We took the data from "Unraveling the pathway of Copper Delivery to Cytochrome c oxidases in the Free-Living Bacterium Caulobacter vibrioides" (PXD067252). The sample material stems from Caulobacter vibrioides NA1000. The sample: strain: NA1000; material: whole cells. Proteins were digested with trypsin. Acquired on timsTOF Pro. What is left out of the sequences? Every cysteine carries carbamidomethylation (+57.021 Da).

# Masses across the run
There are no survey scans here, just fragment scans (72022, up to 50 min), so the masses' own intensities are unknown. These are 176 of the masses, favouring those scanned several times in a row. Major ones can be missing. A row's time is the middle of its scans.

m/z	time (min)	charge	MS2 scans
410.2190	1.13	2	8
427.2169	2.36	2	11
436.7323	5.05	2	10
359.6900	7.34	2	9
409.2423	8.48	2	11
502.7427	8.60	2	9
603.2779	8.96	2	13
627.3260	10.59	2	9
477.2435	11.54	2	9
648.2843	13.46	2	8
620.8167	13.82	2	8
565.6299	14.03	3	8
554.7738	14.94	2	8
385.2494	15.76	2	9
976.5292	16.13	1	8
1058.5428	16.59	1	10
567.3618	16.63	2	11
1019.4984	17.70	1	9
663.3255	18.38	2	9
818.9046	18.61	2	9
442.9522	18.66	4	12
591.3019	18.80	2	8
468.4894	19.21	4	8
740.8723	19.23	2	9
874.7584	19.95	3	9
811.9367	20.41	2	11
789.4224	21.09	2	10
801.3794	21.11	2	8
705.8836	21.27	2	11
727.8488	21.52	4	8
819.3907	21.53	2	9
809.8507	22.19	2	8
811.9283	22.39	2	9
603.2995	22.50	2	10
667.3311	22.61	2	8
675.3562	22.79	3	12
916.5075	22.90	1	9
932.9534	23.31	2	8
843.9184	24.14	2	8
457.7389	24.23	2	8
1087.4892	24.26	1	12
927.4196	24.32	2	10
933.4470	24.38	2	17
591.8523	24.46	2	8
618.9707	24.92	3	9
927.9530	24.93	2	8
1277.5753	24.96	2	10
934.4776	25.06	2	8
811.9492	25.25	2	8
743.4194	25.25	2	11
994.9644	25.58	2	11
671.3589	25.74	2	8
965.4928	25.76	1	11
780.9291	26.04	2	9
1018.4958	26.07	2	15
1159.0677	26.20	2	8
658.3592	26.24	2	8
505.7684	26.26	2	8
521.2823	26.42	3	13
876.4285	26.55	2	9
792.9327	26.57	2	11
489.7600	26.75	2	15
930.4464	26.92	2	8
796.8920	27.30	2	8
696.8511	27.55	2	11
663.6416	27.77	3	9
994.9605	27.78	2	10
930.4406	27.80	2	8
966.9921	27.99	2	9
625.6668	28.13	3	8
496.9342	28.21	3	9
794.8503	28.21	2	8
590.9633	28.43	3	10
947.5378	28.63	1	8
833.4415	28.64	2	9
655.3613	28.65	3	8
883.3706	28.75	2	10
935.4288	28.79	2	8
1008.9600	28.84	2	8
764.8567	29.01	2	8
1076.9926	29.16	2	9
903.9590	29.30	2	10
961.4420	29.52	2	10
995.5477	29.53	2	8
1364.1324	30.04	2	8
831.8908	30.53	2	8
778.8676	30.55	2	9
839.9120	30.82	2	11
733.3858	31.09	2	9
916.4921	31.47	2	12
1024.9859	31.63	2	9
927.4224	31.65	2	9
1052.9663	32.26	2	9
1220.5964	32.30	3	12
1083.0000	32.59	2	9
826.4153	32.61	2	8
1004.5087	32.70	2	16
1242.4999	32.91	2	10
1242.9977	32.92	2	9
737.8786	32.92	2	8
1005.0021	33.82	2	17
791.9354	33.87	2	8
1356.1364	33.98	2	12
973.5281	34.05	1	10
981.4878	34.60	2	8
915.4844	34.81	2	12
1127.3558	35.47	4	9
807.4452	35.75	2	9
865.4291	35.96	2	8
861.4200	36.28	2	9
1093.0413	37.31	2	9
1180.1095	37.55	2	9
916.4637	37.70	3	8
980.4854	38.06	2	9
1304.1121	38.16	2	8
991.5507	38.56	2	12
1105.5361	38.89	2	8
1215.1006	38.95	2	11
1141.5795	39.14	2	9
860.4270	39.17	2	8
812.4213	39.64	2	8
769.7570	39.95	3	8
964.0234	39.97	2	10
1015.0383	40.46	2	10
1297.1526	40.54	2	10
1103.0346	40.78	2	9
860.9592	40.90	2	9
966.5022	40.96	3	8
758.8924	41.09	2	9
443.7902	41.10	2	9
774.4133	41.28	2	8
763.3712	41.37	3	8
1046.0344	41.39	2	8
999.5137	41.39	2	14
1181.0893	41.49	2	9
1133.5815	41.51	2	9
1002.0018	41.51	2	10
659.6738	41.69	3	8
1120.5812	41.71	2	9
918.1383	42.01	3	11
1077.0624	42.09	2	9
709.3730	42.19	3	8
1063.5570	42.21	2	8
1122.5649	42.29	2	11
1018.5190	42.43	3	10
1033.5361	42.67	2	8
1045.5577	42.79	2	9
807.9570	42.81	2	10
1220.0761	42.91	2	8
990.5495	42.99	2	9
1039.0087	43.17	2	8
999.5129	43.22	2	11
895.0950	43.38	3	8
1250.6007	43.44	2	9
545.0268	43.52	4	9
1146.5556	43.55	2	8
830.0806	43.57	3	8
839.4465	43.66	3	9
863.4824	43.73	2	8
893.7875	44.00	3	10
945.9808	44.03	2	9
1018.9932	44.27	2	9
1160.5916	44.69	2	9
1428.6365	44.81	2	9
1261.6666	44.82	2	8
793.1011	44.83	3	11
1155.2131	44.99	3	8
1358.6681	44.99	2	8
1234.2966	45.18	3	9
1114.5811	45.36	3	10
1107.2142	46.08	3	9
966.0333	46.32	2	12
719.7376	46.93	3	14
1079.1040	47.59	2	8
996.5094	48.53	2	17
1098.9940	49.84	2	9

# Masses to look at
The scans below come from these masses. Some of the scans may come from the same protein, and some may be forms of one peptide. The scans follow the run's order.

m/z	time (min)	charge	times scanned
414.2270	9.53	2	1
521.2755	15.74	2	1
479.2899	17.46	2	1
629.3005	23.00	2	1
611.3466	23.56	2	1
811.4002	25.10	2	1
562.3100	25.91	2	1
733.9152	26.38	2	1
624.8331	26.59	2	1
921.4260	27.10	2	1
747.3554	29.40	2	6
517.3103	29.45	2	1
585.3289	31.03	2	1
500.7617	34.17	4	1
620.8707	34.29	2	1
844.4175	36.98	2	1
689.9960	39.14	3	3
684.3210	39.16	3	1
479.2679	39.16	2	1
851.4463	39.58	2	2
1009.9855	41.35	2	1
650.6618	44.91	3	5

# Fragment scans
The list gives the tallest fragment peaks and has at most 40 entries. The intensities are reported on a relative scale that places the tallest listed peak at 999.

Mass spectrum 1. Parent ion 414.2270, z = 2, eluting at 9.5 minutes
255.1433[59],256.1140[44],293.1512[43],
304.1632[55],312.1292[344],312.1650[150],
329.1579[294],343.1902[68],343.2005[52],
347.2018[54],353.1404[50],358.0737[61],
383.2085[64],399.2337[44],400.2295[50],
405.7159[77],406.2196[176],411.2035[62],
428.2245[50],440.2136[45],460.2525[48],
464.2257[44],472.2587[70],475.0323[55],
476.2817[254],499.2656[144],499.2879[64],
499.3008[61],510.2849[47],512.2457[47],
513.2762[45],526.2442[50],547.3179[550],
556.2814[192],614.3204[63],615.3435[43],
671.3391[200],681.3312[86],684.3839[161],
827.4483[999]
Rank 1: RGDVAGPR 0.99
Explained peaks: 400.2295 y4; 499.3008 y5; 614.3204 y6; 671.3391 y7; 329.1579 b3; 428.2245 b4; 499.2656 b5; 556.2814 b6; 255.1433 y2-NH3; 312.1650 y3-NH3; 383.2085 y4-NH3; 312.1292 b3-NH3; 411.2035 b4-NH3; 405.7159 p-NH3^2; 827.4483 p

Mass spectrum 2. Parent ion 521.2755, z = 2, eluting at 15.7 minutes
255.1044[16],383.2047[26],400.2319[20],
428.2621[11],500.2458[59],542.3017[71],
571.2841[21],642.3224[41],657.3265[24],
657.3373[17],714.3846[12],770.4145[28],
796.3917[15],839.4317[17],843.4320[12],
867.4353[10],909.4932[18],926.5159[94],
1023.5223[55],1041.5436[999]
Rank 1: DRLDAAPGAR 0.99
Explained peaks: 400.2319 y4; 542.3017 y6; 657.3265 y7; 770.4145 y8; 926.5159 y9; 500.2458 b4; 571.2841 b5; 642.3224 b6; 796.3917 b8; 867.4353 b9; 383.2047 y4-NH3; 909.4932 y9-NH3; 255.1044 b2-NH3; 839.4317 a9; 1041.5436 p

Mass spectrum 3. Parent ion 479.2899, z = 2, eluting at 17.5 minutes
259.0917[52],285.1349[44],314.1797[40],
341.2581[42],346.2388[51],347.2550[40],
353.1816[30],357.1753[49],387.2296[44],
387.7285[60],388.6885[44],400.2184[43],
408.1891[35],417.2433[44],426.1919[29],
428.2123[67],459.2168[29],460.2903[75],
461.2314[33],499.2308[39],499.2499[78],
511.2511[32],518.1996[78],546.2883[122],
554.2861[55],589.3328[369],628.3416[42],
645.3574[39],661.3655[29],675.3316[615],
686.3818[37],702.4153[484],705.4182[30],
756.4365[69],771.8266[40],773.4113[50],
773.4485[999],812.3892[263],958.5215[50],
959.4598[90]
Rank 1: ALALENAKK 0.99
Explained peaks: 346.2388 y3; 460.2903 y4; 589.3328 y5; 702.4153 y6; 773.4485 y7; 387.2296 y7^2; 756.4365 y7-NH3; 357.1753 internal LEN; 428.2123 internal ALEN

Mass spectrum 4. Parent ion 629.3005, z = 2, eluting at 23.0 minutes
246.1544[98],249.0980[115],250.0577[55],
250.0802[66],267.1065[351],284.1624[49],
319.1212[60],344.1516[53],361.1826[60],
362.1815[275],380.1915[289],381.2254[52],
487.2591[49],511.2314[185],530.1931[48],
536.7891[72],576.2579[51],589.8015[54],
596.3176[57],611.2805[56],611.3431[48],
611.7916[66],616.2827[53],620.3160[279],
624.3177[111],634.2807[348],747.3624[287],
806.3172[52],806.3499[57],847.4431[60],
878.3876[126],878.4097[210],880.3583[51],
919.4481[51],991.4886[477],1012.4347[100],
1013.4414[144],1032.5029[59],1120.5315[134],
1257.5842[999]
Rank 1: HEIMISADDAR 0.99
Explained peaks: 246.1544 y2; 361.1826 y3; 634.2807 y6; 747.3624 y7; 878.4097 y8; 991.4886 y9; 1120.5315 y10; 267.1065 b2; 380.1915 b3; 511.2314 b4; 624.3177 b5; 1012.4347 b9; 344.1516 y3-NH3; 249.0980 b2-H2O; 362.1815 b3-H2O; 596.3176 a5; 1257.5842 p; 487.2591 internal EIMI

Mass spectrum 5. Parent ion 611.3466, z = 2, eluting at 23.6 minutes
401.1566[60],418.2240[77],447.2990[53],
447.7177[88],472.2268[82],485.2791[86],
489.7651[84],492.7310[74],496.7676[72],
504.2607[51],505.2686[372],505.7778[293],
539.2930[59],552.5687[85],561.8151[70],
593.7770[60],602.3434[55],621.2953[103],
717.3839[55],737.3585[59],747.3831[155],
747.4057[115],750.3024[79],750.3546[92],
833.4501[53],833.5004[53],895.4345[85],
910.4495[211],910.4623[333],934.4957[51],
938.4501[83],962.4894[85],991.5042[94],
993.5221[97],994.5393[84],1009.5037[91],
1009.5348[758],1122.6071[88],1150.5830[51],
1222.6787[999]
Rank 1: VIVYSRDELK 0.99
Explained peaks: 504.2607 y4; 747.4057 y6; 910.4623 y7; 1009.5348 y8; 505.2686 y8^2; 1122.6071 y9; 561.8151 y9^2; 833.4501 b7; 962.4894 b8; 991.5042 y8-H2O; 934.4957 a8; 602.3434 p-H2O^2

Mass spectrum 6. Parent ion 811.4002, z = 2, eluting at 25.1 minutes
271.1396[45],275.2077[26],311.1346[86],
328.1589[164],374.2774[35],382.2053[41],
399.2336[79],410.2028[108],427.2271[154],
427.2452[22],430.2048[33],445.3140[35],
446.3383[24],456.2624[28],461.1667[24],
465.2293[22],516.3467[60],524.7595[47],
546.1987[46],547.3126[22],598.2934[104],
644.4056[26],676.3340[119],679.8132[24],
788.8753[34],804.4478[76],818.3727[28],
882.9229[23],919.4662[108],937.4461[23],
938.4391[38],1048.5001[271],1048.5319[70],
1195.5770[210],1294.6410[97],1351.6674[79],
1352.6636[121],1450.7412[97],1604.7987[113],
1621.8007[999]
Rank 1: GNVGVFEDCQAAVKK 0.99
Explained peaks: 275.2077 y2; 374.2774 y3; 445.3140 y4; 516.3467 y5; 644.4056 y6; 804.4478 y7; 919.4662 y8; 1048.5001 y9; 524.7595 y9^2; 1195.5770 y10; 598.2934 y10^2; 1294.6410 y11; 1351.6674 y12; 676.3340 y12^2; 1450.7412 y13; 271.1396 b3; 328.1589 b4; 427.2271 b5; 818.3727 b8; 311.1346 b4-NH3; 410.2028 b5-NH3; 399.2336 a5; 1621.8007 p; 1352.6636 y12 isotope

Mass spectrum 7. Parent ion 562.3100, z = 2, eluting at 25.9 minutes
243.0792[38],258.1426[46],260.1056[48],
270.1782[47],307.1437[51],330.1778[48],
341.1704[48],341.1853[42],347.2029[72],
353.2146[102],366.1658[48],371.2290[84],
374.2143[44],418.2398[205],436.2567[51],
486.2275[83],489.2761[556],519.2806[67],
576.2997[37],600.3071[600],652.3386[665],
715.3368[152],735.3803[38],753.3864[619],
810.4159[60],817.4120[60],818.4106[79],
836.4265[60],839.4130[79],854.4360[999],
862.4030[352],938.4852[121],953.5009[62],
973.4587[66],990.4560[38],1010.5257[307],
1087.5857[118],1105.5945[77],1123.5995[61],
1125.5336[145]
Rank 1: LGVTTYAATAR 0.99
Explained peaks: 347.2029 y3; 418.2398 y4; 489.2761 y5; 652.3386 y6; 753.3864 y7; 854.4360 y8; 953.5009 y9; 1010.5257 y10; 270.1782 b3; 371.2290 b4; 330.1778 y3-NH3; 735.3803 y7-H2O; 836.4265 y8-H2O; 353.2146 b4-H2O; 1123.5995 p; 258.1426 internal GVT; 366.1658 internal TTY
Likely co-fragmented peptide: MQFDPEQAR [z=2] - 260.1056 b2; 374.2143 y3; 600.3071 y5; 715.3368 y6; 862.4030 y7; 990.4560 y8

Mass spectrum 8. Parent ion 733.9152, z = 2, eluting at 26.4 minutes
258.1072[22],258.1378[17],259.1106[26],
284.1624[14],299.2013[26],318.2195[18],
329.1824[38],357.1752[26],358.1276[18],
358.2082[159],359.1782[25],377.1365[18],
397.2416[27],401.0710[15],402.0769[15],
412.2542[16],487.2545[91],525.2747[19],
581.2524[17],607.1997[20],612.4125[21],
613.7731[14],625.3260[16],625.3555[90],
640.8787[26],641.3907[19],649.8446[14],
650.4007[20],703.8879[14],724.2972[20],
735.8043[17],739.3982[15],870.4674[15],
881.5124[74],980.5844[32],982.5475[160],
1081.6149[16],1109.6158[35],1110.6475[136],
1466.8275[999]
Rank 1: GEAVKPSVLVEPGGK 0.99
Explained peaks: 358.2082 y4; 487.2545 y5; 982.5475 y10; 1110.6475 y11; 640.8787 y13^2; 258.1072 b3; 357.1752 b4; 881.5124 b9; 980.5844 b10; 1109.6158 b11; 329.1824 a4; 1081.6149 a11; 397.2416 internal PSVL; 412.2542 internal VKPS; 625.3555 internal PSVLVE

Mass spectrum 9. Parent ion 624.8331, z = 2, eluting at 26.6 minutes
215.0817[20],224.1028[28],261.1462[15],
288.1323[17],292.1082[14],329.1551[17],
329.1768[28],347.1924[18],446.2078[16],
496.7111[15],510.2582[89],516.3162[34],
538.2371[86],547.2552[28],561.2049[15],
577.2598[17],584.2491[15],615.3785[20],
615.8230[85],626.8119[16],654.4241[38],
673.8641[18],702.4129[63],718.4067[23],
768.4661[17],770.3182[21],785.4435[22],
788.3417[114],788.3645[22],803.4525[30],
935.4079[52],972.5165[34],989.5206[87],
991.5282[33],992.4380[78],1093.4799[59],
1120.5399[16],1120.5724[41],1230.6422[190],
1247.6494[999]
Rank 1: KMGETSVLLDR 0.99
Explained peaks: 516.3162 y4; 615.3785 y5; 702.4129 y6; 803.4525 y7; 989.5206 y9; 1120.5724 y10; 446.2078 b4; 547.2552 b5; 785.4435 y7-H2O; 972.5165 y9-NH3; 615.8230 p-H2O^2

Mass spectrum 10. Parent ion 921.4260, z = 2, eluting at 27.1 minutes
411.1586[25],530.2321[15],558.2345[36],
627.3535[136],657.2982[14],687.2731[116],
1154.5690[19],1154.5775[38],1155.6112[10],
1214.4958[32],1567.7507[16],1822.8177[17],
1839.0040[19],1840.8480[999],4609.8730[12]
Rank 1: none found
Some peaks fit a peptide that may have been co-isolated: TGDHFEPTDVDPQVQR [z=2] - 558.2345 b5; 627.3535 y5; 687.2731 b6; 1154.5775 y10; 1214.4958 b11; 1567.7507 y13

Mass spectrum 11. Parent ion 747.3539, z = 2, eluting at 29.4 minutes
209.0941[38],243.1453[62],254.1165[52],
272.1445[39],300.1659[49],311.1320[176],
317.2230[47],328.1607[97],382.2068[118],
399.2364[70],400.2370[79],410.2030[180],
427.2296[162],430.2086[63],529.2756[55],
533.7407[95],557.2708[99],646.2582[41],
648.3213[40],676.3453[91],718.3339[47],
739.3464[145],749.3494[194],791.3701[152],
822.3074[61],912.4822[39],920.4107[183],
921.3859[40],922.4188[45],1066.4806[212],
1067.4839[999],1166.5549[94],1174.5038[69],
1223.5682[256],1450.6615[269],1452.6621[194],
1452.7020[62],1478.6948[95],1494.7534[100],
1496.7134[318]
Compared with scan 6, the neutral mass is about 128.09 Da lighter. Recurring here: that scan's b4 and b5. Moved by the same mass: that scan's y4 to 317.2230 (y3 here), y7 to 676.3453 (y6 here), y8 to 791.3701 (y7 here), y9 to 920.4107 (y8 here), y10 to 1067.4839 (y9 here).
Rank 1: GNVGVFEDCQAAVK 0.99
Explained peaks: 317.2230 y3; 676.3453 y6; 791.3701 y7; 920.4107 y8; 1067.4839 y9; 1166.5549 y10; 1223.5682 y11; 328.1607 b4; 427.2296 b5; 254.1165 b3-NH3; 311.1320 b4-NH3; 410.2030 b5-NH3; 557.2708 b6-NH3; 243.1453 a3; 300.1659 a4; 399.2364 a5

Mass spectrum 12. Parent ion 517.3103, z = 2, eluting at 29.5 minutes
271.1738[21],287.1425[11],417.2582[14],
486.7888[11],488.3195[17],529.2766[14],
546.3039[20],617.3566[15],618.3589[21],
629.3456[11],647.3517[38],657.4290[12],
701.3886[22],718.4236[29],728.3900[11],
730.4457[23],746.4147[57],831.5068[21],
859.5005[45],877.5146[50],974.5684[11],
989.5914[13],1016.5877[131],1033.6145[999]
Rank 1: RFIETVLR 0.99
Explained peaks: 488.3195 y4; 617.3566 y5; 730.4457 y6; 877.5146 y7; 417.2582 b3; 546.3039 b4; 647.3517 b5; 746.4147 b6; 859.5005 b7; 271.1738 y2-NH3; 529.2766 b4-NH3; 629.3456 b5-H2O; 718.4236 a6; 831.5068 a7; 1033.6145 p

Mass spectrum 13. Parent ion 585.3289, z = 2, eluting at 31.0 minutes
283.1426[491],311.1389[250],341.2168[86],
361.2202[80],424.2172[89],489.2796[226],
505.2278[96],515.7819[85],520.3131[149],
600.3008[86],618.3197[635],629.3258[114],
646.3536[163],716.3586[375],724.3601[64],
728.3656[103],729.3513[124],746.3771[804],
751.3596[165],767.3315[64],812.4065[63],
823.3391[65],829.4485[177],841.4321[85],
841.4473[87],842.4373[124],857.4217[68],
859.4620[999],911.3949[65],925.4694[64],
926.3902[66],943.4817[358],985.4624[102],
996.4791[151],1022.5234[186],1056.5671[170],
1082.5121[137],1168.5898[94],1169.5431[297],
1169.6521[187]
Rank 1: IINISSIN[-17.0265]GQK 0.40 or IINISSINGQ[-17.0265]K 0.30 or something else 0.30
The peaks do not settle the modification site.
Explained peaks (first sequence): 629.3258 y6; 716.3586 y7; 829.4485 y8; 943.4817 y9; 1056.5671 y10; 341.2168 b3; 812.4065 y8-NH3; 925.4694 y9-H2O; 1169.6521 p

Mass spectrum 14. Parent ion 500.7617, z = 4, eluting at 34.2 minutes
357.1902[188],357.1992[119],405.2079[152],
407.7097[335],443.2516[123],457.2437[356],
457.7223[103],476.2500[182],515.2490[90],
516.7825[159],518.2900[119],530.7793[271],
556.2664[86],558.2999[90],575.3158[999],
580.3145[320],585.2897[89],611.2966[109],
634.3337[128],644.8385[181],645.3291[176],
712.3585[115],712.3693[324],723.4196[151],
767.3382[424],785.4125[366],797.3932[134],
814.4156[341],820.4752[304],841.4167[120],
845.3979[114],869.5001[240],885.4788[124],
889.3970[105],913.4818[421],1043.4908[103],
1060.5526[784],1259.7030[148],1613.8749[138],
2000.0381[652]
Rank 1: RRDEAVSVFVEHGLTER 0.99
Explained peaks: 405.2079 y3; 518.2900 y4; 575.3158 y5; 712.3693 y6; 841.4167 y7; 814.4156 b7; 407.7097 b7^2; 913.4818 b8; 457.2437 b8^2; 1060.5526 b9; 530.7793 b9^2; 580.3145 b10^2; 644.8385 b11^2; 585.2897 y10-NH3^2; 611.2966 b5-NH3; 797.3932 b7-NH3; 2000.0381 p

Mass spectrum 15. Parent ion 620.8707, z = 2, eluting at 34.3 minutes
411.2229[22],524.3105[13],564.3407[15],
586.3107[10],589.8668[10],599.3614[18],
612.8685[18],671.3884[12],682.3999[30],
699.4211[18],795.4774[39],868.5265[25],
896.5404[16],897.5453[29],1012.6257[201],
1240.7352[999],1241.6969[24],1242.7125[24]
Rank 1: LDVTLGLRPTR 0.90
Explained peaks: 699.4211 y6; 1012.6257 y9; 564.3407 y10^2; 868.5265 b8; 682.3999 y6-NH3; 795.4774 y7-NH3; 896.5404 y8-NH3; 411.2229 b4-H2O; 524.3105 b5-H2O; 1240.7352 p

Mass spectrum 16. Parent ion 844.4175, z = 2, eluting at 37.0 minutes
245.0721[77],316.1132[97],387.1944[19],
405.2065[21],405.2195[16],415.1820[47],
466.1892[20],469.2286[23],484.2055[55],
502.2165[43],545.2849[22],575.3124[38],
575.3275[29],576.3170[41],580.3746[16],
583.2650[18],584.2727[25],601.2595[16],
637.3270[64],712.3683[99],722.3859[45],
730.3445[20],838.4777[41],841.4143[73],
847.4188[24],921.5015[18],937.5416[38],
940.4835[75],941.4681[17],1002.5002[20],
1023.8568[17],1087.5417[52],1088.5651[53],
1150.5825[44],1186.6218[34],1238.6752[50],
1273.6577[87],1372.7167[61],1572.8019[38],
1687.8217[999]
Relative to scan 14, this peptide measures about 312.20 Da lighter. Shared peaks include scan 14's y3, y5, y6 and y7. Shifted by that mass: scan 14's b7 to 502.2165 (b5 here).
Rank 1: DEAVSVFVEHGLTER 0.99
Explained peaks: 405.2065 y3; 575.3124 y5; 712.3683 y6; 841.4143 y7; 940.4835 y8; 1087.5417 y9; 1186.6218 y10; 1273.6577 y11; 637.3270 y11^2; 1372.7167 y12; 722.3859 y13^2; 1572.8019 y14; 245.0721 b2; 316.1132 b3; 415.1820 b4; 502.2165 b5; 847.4188 b8; 387.1944 y3-H2O; 484.2055 b5-H2O; 583.2650 b6-H2O; 730.3445 b7-H2O; 1687.8217 p

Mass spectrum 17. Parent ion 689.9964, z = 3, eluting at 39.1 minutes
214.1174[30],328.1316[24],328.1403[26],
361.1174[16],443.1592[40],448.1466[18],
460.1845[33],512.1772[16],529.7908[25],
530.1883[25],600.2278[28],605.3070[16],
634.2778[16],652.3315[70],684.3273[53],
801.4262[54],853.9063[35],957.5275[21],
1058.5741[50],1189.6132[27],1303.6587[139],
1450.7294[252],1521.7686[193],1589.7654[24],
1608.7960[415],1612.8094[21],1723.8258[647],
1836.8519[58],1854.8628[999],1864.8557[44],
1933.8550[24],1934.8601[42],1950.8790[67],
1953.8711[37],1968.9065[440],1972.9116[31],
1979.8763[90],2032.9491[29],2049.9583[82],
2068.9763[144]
Rank 1: VNMDSAFNMTRPVIEGMR 0.99
Explained peaks: 605.3070 y5; 801.4262 y7; 957.5275 y8; 1058.5741 y9; 529.7908 y9^2; 1189.6132 y10; 1303.6587 y11; 652.3315 y11^2; 1450.7294 y12; 1521.7686 y13; 1608.7960 y14; 1723.8258 y15; 1854.8628 y16; 1968.9065 y17; 214.1174 b2; 460.1845 b4; 634.2778 b11^2; 853.9063 y15-NH3^2; 1836.8519 y16-H2O; 1950.8790 y17-H2O; 328.1316 b3-NH3; 443.1592 b4-NH3; 530.1883 b5-NH3; 361.1174 internal NMD; 448.1466 internal NMDS

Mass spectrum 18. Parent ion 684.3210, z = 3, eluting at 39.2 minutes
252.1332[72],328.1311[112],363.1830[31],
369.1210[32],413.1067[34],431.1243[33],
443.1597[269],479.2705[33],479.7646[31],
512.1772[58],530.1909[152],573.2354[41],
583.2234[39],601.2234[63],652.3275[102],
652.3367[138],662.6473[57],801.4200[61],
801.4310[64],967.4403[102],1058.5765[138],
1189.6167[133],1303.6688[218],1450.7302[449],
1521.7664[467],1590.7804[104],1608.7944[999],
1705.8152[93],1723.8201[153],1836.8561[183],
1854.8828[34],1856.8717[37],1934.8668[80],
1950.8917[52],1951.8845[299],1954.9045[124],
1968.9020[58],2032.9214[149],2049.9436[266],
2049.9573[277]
Relative to scan 17, the neutral mass is about 17.03 Da lighter. Shared peaks include scan 17's y10, y11, y11^2, y12, y13, y14, y15 and y16. Shifted by that mass: that scan's b4 to 443.1597, y17 to 1951.8845.
Rank 1: VN[-17.0265]MDSAFNMTRPVIEGMR 0.70 or something else 0.30
Explained peaks: 363.1830 y3; 801.4310 y7; 479.2705 y8^2; 1058.5765 y9; 1189.6167 y10; 1303.6688 y11; 652.3367 y11^2; 1450.7302 y12; 1521.7664 y13; 1608.7944 y14; 1723.8201 y15; 1854.8828 y16; 1951.8845 y17; 328.1311 b3; 443.1597 b4; 530.1909 b5; 601.2234 b6; 1590.7804 y14-H2O; 1705.8152 y15-H2O; 1836.8561 y16-H2O; 1934.8668 y17-NH3; 967.4403 y17-H2O^2; 512.1772 b5-H2O; 583.2234 b6-H2O; 573.2354 a6; 431.1243 internal N[-17.0265]MDS

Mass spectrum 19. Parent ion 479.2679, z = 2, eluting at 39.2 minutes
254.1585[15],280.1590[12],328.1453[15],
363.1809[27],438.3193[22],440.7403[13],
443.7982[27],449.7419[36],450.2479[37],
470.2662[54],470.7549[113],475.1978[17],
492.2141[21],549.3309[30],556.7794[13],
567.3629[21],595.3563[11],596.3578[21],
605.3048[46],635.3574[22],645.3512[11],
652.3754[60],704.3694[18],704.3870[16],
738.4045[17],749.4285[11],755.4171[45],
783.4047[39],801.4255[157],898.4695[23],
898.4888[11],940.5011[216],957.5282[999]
Rank 1: RPVIEGMR 0.99
Explained peaks: 363.1809 y3; 492.2141 y4; 605.3048 y5; 704.3694 y6; 801.4255 y7; 254.1585 b2; 595.3563 b5; 652.3754 b6; 783.4047 b7; 475.1978 y4-NH3; 635.3574 b6-NH3; 567.3629 a5; 755.4171 a7; 470.2662 p-H2O^2; 470.7549 p-NH3^2; 957.5282 p

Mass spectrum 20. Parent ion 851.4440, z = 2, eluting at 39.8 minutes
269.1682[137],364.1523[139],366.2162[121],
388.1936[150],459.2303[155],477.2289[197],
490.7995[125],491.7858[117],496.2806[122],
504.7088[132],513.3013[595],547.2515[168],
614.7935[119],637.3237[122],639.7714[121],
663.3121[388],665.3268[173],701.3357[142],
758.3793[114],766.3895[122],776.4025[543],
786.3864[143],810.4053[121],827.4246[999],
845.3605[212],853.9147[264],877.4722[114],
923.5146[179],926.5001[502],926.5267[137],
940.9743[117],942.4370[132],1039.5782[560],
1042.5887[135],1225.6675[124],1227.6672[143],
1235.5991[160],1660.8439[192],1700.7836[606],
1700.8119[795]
Rank 1: EIYAWIVGQEPTPAK 0.90
Explained peaks: 513.3013 y5; 827.4246 y8; 926.5001 y9; 1039.5782 y10; 1225.6675 y11; 477.2289 b4; 663.3121 b5; 776.4025 b6; 496.2806 y5-NH3; 810.4053 y8-NH3; 388.1936 b3-H2O; 459.2303 b4-H2O; 758.3793 b6-H2O

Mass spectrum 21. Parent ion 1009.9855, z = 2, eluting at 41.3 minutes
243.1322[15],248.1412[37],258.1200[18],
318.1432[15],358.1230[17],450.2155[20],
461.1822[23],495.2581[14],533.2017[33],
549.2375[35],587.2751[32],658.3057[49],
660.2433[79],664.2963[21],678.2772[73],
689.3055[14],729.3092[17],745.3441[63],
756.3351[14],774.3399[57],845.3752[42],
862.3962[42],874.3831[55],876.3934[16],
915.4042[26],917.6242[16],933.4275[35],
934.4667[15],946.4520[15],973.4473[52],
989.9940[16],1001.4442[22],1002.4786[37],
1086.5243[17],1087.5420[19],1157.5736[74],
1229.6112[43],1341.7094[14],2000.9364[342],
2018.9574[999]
Rank 1: QFSDAELAAIVESAHSMGR 0.99
Explained peaks: 450.2155 y4; 587.2751 y5; 658.3057 y6; 745.3441 y7; 874.3831 y8; 973.4473 y9; 1086.5243 y10; 1157.5736 y11; 1341.7094 y13; 549.2375 b5; 678.2772 b6; 862.3962 b8; 933.4275 b9; 258.1200 b2-H2O; 774.3399 b7-NH3; 845.3752 b8-NH3; 915.4042 b9-H2O; 248.1412 a2; 2018.9574 p

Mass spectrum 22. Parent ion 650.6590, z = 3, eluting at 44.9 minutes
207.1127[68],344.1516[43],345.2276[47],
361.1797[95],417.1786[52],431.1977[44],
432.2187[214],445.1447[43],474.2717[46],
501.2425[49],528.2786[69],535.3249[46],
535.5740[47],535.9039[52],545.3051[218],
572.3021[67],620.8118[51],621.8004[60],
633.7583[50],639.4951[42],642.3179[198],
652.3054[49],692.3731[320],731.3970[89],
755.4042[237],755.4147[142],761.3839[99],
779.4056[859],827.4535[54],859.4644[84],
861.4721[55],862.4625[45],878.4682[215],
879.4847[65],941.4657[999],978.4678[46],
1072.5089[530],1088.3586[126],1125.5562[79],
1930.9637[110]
Rank 1: LGRGEEIADMVSFLAGER 0.99
Explained peaks: 361.1797 y3; 432.2187 y4; 545.3051 y5; 692.3731 y6; 779.4056 y7; 878.4682 y8; 642.3179 b6; 755.4042 b7; 941.4657 b9; 1072.5089 b10; 344.1516 y3-NH3; 528.2786 y5-NH3; 761.3839 y7-H2O; 620.8118 b12-H2O^2; 417.1786 internal ADMV; 431.1977 internal IADM

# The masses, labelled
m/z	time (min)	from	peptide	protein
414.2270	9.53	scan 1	RGDVAGPR	Imidazolonepropionase-related amidohydrolase (A0A0H3C5L3)
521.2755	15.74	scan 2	DRLDAAPGAR	Oxidoreductase (A0A0H3C977)
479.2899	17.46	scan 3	ALALENAKK	Acetoacetyl-CoA reductase (A0A0H3C629)
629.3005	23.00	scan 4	HEIMISADDAR	UDP-N-acetylglucosamine 4,6-dehydratase (A0A0H3C4S3)
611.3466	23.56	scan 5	VIVYSRDELK	UDP-N-acetylglucosamine 4,6-dehydratase (A0A0H3C4S3)
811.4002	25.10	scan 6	GNVGVFEDCQAAVKK	Acetoacetyl-CoA reductase (A0A0H3C629)
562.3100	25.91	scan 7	LGVTTYAATAR	Oxidoreductase (A0A0H3C977)
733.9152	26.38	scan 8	GEAVKPSVLVEPGGK	1-acyl-sn-glycerol-3-phosphate acyltransferase (A0A0H3C7S4)
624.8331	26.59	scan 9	KMGETSVLLDR	bioC
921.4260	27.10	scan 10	unknown	-
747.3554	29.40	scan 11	GNVGVFEDCQAAVK	Acetoacetyl-CoA reductase (A0A0H3C629)
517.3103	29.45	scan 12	RFIETVLR	UDP-N-acetylglucosamine 4,6-dehydratase (A0A0H3C4S3)
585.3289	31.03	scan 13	IINISSIN[-17.0265]GQK (only a guess)	Acetoacetyl-CoA reductase (A0A0H3C629), if the peptide is right
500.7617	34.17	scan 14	RRDEAVSVFVEHGLTER	Uncharacterized protein (A0A0H3C639)
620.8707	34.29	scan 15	LDVTLGLRPTR	Uncharacterized protein (A0A0H3C639)
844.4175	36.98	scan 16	DEAVSVFVEHGLTER	Uncharacterized protein (A0A0H3C639)
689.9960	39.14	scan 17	VNMDSAFNMTRPVIEGMR	Acetoacetyl-CoA reductase (A0A0H3C629)
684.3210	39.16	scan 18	VN[-17.0265]MDSAFNMTRPVIEGMR (uncertain)	Acetoacetyl-CoA reductase (A0A0H3C629), if the peptide is right
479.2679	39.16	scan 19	RPVIEGMR	Acetoacetyl-CoA reductase (A0A0H3C629)
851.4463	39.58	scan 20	EIYAWIVGQEPTPAK	FAD assembly factor SdhE (A0A0H3CAN3)
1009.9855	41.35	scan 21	QFSDAELAAIVESAHSMGR	Imidazolonepropionase-related amidohydrolase (A0A0H3C5L3)
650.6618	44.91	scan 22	LGRGEEIADMVSFLAGER	Acetoacetyl-CoA reductase (A0A0H3C629)

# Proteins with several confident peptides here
- Scans 1 and 21: 2 peptides of Imidazolonepropionase-related amidohydrolase (CCNA_00302, A0A0H3C5L3). These scans cover residues 148-155 and 229-247 of its 429 residues.
- Scans 2 and 7: 2 peptides of Oxidoreductase (CCNA_01834, A0A0H3C977). These scans cover residues 82-92 and 242-251 of its 840 residues.
- Scans 3, 6, 11, 17, 19 and 22: 6 peptides of Acetoacetyl-CoA reductase (CCNA_00545, A0A0H3C629). These scans cover residues 54-68, 105-122, 160-168 and 205-222 of its 240 residues. Scans 13 and 18 may belong here too.
- Scans 4, 5 and 12: 3 peptides of UDP-N-acetylglucosamine 4,6-dehydratase (CCNA_00233, A0A0H3C4S3). These scans cover residues 28-35, 42-51 and 274-284 of its 345 residues.
- Scans 14, 15 and 16: 3 peptides of Uncharacterized protein (CCNA_01260, A0A0H3C639). These scans cover residues 53-69 and 174-184 of its 249 residues.